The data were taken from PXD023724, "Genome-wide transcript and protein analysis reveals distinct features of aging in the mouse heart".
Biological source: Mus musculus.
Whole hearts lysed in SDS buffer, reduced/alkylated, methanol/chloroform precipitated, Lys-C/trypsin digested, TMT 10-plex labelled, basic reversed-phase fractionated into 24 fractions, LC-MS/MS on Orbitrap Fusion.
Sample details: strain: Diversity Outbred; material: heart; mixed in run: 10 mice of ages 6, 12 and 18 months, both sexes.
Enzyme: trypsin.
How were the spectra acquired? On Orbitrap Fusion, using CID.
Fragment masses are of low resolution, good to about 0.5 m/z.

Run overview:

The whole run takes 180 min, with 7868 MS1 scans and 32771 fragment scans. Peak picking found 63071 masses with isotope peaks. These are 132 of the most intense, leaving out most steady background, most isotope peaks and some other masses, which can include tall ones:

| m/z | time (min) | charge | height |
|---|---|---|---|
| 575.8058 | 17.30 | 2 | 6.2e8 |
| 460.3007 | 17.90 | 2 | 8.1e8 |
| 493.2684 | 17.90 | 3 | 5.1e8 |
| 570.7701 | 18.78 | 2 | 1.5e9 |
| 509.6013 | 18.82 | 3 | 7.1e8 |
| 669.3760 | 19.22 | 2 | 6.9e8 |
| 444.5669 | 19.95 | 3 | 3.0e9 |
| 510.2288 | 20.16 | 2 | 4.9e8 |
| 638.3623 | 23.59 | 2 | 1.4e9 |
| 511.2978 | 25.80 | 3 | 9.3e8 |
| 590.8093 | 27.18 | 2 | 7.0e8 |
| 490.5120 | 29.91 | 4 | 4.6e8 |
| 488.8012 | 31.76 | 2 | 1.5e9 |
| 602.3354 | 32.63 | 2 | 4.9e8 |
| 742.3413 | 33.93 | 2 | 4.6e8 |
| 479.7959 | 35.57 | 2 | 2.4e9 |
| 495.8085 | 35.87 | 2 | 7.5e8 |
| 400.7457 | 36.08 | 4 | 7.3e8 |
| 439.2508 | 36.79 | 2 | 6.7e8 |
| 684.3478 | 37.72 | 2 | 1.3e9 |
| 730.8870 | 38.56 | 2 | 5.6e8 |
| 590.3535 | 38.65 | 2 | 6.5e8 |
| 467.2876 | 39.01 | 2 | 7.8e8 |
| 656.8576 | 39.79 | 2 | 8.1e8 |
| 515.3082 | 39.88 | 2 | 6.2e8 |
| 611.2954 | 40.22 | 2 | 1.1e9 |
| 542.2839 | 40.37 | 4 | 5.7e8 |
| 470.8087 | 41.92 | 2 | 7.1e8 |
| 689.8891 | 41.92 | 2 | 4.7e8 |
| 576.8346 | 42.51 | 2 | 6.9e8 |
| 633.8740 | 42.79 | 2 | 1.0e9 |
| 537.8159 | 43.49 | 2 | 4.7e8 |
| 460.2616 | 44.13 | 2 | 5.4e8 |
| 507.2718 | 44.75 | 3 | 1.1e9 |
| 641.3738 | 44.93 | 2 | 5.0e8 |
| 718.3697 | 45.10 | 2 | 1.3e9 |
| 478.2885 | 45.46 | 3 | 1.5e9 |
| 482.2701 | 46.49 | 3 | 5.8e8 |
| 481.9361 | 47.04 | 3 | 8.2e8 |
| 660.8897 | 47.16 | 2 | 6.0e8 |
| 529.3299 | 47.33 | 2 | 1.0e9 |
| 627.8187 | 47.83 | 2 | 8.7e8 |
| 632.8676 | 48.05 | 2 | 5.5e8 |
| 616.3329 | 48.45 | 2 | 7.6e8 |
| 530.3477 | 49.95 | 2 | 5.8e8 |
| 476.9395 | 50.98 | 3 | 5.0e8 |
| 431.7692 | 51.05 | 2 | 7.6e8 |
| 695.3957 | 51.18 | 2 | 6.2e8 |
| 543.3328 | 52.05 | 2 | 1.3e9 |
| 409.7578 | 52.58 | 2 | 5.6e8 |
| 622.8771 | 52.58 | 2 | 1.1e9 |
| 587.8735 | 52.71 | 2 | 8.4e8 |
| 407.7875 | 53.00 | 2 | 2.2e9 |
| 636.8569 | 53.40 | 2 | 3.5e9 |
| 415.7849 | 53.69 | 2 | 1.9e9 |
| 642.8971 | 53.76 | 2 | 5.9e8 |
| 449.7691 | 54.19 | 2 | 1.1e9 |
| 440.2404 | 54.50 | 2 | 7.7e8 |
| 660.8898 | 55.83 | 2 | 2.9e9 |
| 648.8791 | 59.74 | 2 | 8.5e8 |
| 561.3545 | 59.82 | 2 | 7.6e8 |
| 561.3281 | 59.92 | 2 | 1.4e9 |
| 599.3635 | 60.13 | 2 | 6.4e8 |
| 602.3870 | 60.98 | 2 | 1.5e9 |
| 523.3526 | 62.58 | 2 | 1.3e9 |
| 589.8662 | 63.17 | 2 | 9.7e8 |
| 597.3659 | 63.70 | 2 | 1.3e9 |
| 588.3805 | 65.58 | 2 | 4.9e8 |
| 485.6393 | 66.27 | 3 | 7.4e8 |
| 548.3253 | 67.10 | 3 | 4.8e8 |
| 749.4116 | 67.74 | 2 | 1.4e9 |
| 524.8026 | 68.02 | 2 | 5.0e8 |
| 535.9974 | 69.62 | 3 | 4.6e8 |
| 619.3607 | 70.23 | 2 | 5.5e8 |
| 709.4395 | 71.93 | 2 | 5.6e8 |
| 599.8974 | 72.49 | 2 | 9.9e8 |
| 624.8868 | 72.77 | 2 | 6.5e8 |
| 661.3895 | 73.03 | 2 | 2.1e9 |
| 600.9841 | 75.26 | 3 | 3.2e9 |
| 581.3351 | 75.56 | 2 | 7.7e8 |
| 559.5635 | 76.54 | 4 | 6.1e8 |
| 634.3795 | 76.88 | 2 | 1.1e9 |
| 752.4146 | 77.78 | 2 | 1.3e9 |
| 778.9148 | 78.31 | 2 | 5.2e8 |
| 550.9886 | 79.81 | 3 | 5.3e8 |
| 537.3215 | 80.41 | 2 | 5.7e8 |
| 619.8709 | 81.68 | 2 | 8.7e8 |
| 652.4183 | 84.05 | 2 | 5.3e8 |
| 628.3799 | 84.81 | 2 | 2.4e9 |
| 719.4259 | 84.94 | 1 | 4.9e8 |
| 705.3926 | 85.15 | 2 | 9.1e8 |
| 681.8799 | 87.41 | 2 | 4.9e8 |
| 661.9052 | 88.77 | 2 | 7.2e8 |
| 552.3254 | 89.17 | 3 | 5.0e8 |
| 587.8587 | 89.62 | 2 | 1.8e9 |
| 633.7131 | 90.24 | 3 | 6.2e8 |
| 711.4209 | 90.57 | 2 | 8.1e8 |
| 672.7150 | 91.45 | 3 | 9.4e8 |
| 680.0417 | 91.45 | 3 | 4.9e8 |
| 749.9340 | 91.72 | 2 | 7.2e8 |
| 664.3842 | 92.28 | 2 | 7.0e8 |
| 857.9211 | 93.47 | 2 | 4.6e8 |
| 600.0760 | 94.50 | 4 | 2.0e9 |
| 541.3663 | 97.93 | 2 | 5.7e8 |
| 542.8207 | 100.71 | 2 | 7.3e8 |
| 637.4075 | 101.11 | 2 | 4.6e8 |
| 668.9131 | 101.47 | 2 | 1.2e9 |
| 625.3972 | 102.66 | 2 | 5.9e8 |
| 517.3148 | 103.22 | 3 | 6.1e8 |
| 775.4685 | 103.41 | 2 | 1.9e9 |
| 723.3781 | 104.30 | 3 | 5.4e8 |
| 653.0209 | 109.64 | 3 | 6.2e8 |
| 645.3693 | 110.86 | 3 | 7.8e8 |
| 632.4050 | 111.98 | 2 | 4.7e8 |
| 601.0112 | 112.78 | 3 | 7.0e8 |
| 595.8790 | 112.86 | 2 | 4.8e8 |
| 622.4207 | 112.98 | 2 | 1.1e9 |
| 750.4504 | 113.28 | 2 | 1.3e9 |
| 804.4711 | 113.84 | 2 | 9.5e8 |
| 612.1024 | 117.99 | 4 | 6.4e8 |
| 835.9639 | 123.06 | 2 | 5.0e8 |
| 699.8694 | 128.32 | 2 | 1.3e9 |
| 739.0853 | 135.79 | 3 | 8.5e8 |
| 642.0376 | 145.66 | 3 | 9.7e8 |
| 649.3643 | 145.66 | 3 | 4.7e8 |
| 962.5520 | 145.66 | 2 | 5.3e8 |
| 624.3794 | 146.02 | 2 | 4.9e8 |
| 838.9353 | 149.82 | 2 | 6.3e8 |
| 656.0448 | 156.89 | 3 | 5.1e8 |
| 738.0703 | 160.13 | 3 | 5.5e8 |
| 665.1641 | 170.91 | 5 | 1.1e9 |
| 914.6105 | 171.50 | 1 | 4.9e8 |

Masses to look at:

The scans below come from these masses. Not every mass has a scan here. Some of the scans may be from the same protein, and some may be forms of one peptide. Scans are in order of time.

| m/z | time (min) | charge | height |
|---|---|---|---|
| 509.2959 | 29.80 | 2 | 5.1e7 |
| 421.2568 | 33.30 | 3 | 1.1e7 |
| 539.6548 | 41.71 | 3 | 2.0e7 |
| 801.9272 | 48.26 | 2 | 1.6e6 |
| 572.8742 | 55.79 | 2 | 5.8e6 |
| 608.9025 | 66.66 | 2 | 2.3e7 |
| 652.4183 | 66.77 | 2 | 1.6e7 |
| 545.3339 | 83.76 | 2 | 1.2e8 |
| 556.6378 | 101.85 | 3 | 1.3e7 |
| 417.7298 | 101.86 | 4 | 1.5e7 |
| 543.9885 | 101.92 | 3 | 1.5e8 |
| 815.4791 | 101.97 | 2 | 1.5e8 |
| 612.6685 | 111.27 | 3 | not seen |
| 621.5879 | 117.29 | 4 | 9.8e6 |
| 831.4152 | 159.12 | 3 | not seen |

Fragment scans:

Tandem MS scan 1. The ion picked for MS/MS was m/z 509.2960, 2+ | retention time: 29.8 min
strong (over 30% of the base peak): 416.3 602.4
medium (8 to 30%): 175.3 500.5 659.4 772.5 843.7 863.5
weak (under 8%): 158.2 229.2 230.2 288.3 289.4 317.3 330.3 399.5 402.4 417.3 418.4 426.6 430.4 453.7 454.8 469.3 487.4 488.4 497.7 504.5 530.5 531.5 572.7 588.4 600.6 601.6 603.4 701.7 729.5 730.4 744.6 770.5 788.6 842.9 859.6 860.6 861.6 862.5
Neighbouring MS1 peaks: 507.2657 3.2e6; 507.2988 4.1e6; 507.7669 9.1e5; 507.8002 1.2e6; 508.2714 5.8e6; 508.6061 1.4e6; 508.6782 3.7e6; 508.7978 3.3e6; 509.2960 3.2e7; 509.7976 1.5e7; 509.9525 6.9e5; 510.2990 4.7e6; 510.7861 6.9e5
Labelled peaks:
b4	602.4
y4	416.3
b6	772.5
p-H2O++	500.5
b7	843.7
b5	659.4
y1	175.3
b3-H2O	469.3
y2-NH3	229.2
b1	317.3
b2	430.4
a6	744.6
b3	487.4
y6	588.4
y4 isotope	417.3
y1-NH3	158.2
b4 isotope	603.4
Rank 1: (+229.16)-SIGDGIAR - very strong
From: ATP synthase F(1) complex subunit alpha, mitochondrial (Atp5f1a, Q03265)

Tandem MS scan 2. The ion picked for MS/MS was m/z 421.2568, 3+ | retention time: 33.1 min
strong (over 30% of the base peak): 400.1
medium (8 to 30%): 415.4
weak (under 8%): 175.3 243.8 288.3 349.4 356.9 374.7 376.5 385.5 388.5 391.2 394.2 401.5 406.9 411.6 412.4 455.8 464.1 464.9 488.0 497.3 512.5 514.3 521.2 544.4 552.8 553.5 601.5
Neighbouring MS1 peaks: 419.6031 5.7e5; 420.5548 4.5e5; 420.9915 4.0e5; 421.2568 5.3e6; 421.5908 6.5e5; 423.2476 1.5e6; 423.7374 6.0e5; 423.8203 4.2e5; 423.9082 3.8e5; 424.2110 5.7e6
Labelled peaks:
p-H2O+++	415.4
b7++	544.4
y3	401.5
b6++	488.0
y1	175.3
Rank 1: (+229.16)-RQM(+15.99)SLLLR - very strong
From: ATP synthase F(1) complex subunit alpha, mitochondrial (Atp5f1a, Q03265)

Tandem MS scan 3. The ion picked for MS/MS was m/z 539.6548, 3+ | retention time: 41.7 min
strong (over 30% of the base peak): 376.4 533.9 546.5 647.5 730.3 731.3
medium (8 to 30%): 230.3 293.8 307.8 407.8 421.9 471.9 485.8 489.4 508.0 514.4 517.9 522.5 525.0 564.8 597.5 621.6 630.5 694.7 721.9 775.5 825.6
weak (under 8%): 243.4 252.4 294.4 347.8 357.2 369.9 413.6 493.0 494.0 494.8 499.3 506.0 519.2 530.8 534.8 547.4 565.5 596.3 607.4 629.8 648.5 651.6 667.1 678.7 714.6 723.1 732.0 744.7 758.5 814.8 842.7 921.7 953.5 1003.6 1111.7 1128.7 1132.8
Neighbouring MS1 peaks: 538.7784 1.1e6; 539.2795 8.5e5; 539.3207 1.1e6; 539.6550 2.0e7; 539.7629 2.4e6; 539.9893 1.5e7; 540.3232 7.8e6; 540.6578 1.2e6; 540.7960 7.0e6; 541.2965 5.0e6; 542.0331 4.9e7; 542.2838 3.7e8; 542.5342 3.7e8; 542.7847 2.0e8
Labelled peaks:
y4	647.5
p-H2O+++	533.9
y1	376.4
y3	546.5
b6++	485.8
b3-NH3	597.5
y2	489.4
b5-NH3	825.6
b3++	307.8
b8++	564.8
b9++	621.6
b5++	421.9
y5	775.5
y4-NH3	630.5
y5-NH3	758.5
y3 isotope	547.4
y7	1003.6
y4 isotope	648.5
b5	842.7
b8-NH3	1111.7
b8	1128.7
b2++	243.4
y8	1132.8
Rank 1: (+229.16)-VREPMQTGIK(+229.16) - very strong
From: ATP synthase F(1) complex subunit alpha, mitochondrial (Atp5f1a, Q03265)

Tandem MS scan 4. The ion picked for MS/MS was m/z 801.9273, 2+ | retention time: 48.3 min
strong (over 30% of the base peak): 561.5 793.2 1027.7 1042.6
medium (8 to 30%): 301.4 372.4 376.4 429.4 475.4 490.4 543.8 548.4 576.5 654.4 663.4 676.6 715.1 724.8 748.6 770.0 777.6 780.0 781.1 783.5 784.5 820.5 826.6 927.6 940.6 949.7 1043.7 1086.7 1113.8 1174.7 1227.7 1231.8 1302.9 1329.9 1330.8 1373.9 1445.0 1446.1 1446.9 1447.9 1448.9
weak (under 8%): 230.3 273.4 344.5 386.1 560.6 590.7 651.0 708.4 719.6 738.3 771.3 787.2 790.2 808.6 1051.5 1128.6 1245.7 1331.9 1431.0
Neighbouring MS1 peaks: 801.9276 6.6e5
Labelled peaks:
b8	1042.6
y3	561.5
p-H2O++	793.2
y7	1027.7
b4	576.5
y9	1231.8
y5	777.6
y1	376.4
y10	1302.9
y4	676.6
b5	663.4
y8	1174.7
b3	429.4
y6	940.6
b9	1113.8
b1	301.4
b10	1227.7
b7	927.6
b6	826.6
b2	372.4
a4	548.4
y2	490.4
b8 isotope	1043.7
b6-H2O	808.6
a1	273.4
a2	344.5
Rank 1: (+229.16)-AAGFSYTDANK(+229.16) - very strong
From: Cytochrome c, somatic (Cycs, P62897)

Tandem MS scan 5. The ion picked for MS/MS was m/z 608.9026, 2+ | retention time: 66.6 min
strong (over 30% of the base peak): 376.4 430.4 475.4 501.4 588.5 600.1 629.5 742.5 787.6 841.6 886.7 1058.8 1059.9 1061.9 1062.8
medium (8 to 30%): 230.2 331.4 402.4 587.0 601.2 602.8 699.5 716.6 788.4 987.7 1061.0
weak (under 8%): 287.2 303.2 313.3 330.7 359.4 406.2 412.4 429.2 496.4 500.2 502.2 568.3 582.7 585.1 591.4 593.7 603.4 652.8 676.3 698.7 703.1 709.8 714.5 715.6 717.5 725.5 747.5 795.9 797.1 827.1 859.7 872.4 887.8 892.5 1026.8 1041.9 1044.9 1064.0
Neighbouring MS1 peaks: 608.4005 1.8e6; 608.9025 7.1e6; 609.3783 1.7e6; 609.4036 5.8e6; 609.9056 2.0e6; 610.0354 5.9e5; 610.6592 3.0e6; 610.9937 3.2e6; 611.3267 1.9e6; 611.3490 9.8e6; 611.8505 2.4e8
Labelled peaks:
y1	376.4
y5	787.6
p-H2O++	600.1
y2	475.4
b6	841.6
b5	742.5
b2	430.4
y6	886.7
b3	501.4
y3	588.5
b4	629.5
y4	716.6
b1	331.4
a2	402.4
y4-NH3	699.5
y5 isotope	788.4
b2-H2O	412.4
a5	714.5
y6 isotope	887.8
b5-NH3	725.5
y4 isotope	717.5
Rank 1: (+229.16)-TVAQLVK(+229.16) - very strong
From: ATP synthase F(1) complex subunit alpha, mitochondrial (Atp5f1a, Q03265)

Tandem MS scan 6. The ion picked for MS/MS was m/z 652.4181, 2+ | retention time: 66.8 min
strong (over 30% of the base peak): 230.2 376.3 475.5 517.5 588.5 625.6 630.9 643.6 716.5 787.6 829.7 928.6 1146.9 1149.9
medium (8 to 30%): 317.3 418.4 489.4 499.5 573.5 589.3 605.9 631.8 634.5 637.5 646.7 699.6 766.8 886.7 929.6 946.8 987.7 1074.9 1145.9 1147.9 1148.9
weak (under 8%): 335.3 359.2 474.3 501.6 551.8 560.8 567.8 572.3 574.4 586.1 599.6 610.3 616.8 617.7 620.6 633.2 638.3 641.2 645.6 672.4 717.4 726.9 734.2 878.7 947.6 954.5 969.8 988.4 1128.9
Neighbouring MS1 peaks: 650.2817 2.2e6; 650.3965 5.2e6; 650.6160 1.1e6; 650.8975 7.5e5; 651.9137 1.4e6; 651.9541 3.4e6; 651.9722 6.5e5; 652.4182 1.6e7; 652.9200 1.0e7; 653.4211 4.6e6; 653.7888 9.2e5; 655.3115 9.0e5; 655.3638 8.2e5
Relative to scan 5, this peptide measures about 87.03 Da heavier. Recurring here: that scan's y1, y2, y5 and y6. Moved by the same mass: that scan's b1 to 418.4 (b2 here), b2 to 517.5 (b3 here), b5 to 829.7 (b6 here), b6 to 928.6 (b7 here).
Labelled peaks:
b4 or y3	588.5
y4 or b5	716.5
y1	376.3
y5	787.6
b3	517.5
y2	475.5
b7	928.6
b6	829.7
p-H2O++	643.6
a3	489.4
y7	987.7
b2	418.4
y6	886.7
b1	317.3
y4-NH3 or b5-NH3	699.6
b7 isotope	929.6
b3-H2O	499.5
y7-H2O	969.8
Rank 1: (+229.16)-STVAQLVK(+229.16) - very strong
From: ATP synthase F(1) complex subunit alpha, mitochondrial (Atp5f1a, Q03265)

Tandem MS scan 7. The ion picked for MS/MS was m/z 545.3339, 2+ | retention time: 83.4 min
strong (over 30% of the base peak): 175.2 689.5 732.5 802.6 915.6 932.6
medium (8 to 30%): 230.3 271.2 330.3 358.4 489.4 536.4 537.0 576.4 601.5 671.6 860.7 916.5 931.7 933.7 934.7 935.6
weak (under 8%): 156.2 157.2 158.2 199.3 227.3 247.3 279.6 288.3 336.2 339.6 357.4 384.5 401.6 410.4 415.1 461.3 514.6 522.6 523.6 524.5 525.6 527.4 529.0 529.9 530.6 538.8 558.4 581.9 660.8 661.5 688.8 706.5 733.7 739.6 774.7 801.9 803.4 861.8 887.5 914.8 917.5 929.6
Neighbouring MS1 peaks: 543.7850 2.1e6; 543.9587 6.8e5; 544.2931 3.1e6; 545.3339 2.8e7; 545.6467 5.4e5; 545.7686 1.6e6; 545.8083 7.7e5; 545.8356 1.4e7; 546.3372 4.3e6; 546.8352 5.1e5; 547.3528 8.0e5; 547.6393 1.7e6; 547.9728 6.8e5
Labelled peaks:
b5	802.6
b6	915.6
b4	689.5
y6	732.5
y1	175.2
b1	358.4
p-H2O++	536.4
y5	601.5
y2-NH3	271.2
b3	576.4
b2	489.4
b4-H2O	671.6
b6 isotope	916.5
a1	330.3
b5 isotope	803.4
y4	514.6
y2	288.3
b3-H2O	558.4
y1-NH3	158.2
y6 isotope	733.7
a4	661.5
Rank 1: (+229.16)-QMSLLLR - very strong
From: ATP synthase F(1) complex subunit alpha, mitochondrial (Atp5f1a, Q03265)

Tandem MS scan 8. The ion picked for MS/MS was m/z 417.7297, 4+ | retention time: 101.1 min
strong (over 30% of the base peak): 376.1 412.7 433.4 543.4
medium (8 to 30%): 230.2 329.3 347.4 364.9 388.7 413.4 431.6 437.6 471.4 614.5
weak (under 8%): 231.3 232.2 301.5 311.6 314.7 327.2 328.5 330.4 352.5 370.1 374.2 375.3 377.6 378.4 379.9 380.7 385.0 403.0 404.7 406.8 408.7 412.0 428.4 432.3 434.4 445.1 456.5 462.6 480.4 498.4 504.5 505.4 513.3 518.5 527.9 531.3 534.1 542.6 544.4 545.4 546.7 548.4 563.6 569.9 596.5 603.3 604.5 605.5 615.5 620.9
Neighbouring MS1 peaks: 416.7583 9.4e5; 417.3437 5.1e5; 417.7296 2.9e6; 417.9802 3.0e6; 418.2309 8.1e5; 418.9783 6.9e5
Labelled peaks:
b3	543.4
y2	433.4
p-H2O++++	413.4
b1	329.3
y7++	471.4
b4	614.5
y2 isotope	434.4
b2	428.4
b3 isotope	544.4
b4 isotope	615.5
Rank 1: (+229.16)-VVDALGNAIDGK(+229.16) plus a calcium ion in place of two protons (+37.947 Da), site not determined - strong
From: ATP synthase F(1) complex subunit alpha, mitochondrial (Atp5f1a, Q03265)

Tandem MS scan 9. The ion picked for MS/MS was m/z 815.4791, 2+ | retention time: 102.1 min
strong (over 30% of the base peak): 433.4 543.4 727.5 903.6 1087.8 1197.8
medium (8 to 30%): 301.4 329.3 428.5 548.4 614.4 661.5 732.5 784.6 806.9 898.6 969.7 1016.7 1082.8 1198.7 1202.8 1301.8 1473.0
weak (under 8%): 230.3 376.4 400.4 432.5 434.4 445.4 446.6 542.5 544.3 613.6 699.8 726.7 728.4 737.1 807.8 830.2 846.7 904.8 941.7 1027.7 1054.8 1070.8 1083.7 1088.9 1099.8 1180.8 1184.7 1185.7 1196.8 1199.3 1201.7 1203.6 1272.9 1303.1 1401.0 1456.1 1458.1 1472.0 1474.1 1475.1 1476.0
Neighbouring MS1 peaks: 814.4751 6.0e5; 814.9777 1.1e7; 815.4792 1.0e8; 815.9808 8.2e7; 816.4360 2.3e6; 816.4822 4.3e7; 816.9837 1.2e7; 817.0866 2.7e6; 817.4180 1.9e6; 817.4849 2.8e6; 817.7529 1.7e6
Relative to scan 8, this peptide measures about 37.95 Da lighter. The peaks in common include scan 8's b1, b2, b3, b4 and y2.
Labelled peaks:
y2	433.4
b10	1197.8
b3	543.4
y9	1087.8
y7	903.6
b5	727.5
p-H2O++	806.9
y11	1301.8
b9	1082.8
y3	548.4
b4	614.4
b10 isotope	1198.7
y10	1202.8
b8	969.7
b6	784.6
y8	1016.7
y5	732.5
y4	661.5
b1	329.3
b7	898.6
b2	428.5
a1	301.4
y6	846.7
y7 isotope	904.8
b3 isotope	544.3
b10-NH3	1180.8
y10 isotope	1203.6
b5 isotope	728.4
y1	376.4
y9 isotope	1088.9
y10-NH3	1185.7
y9-NH3	1070.8
a2	400.4
y2 isotope	434.4
y10-H2O	1184.7
b9 isotope	1083.7
Rank 1: (+229.16)-VVDALGNAIDGK(+229.16) - very strong
From: ATP synthase F(1) complex subunit alpha, mitochondrial (Atp5f1a, Q03265)

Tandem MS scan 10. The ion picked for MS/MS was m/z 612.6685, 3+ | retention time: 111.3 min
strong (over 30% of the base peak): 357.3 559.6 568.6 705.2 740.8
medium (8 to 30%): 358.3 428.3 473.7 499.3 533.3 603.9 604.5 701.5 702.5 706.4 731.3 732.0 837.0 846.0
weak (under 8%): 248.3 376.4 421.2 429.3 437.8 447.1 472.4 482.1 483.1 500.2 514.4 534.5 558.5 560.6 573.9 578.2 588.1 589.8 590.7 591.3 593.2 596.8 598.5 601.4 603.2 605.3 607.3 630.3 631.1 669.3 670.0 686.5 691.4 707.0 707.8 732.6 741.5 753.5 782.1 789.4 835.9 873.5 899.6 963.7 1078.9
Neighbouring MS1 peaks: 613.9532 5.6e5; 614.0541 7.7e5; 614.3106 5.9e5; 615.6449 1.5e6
Labelled peaks:
b13++	740.8
y3	357.3
b9-H2O++	559.6
b12++	705.2
b9++	568.6
y7	701.5
y3 isotope	358.3
y4	428.3
b13-H2O++	731.3
y5	499.3
b15++	846.0
b8++	533.3
y7 isotope	702.5
b7	963.7
y9	873.5
y5 isotope	500.2
y4 isotope	429.3
Rank 1: (+229.16)-YTIVVSATASDAAPLQ - strong
From: ATP synthase F(1) complex subunit alpha, mitochondrial (Atp5f1a, Q03265)

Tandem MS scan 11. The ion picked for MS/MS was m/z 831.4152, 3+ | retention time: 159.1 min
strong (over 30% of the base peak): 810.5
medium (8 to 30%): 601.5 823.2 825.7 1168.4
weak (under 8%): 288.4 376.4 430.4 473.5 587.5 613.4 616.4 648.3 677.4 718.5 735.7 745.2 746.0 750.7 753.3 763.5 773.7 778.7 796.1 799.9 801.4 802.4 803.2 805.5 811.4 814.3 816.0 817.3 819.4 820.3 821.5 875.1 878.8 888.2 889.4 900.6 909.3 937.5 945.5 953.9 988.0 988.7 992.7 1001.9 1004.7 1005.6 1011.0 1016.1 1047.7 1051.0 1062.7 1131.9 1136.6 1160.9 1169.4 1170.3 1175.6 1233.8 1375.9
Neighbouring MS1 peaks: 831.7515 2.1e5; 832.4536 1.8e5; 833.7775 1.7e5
Labelled peaks: -
Rank 1: not identified

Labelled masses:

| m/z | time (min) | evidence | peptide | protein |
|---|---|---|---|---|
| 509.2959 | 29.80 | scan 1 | (+229.16)-SIGDGIAR | Atp5f1a |
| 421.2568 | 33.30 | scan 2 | (+229.16)-RQM(+15.99)SLLLR | Atp5f1a |
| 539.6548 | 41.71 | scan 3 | (+229.16)-VREPMQTGIK(+229.16) | Atp5f1a |
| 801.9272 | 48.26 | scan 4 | (+229.16)-AAGFSYTDANK(+229.16) | Cycs |
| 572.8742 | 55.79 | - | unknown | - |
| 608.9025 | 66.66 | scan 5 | (+229.16)-TVAQLVK(+229.16) | Atp5f1a |
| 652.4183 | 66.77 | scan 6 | (+229.16)-STVAQLVK(+229.16) | Atp5f1a |
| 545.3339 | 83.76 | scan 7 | (+229.16)-QMSLLLR | Atp5f1a |
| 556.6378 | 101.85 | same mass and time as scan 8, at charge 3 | (+229.16)-VVDALGNAIDGK(+229.16) with a calcium ion in place of two protons (+37.947 Da) (unlocalised) | Atp5f1a |
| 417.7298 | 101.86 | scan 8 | (+229.16)-VVDALGNAIDGK(+229.16), carrying a calcium ion in place of two protons (+37.947 Da) at an undetermined site | Atp5f1a |
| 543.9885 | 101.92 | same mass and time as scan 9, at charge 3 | (+229.16)-VVDALGNAIDGK(+229.16) | Atp5f1a |
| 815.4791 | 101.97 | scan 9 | (+229.16)-VVDALGNAIDGK(+229.16) | Atp5f1a |
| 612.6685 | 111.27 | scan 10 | (+229.16)-YTIVVSATASDAAPLQ | Atp5f1a |
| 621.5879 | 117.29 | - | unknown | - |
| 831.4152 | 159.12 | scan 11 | unknown | - |

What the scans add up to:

- Scans 1, 2, 3, 5, 6, 7, 8, 9 and 10: 8 peptides of ATP synthase F(1) complex subunit alpha, mitochondrial (Atp5f1a, Q03265). These scans cover residues 76-83, 150-161, 185-194, 254-261, 271-286 and 322-329 of its 553 residues.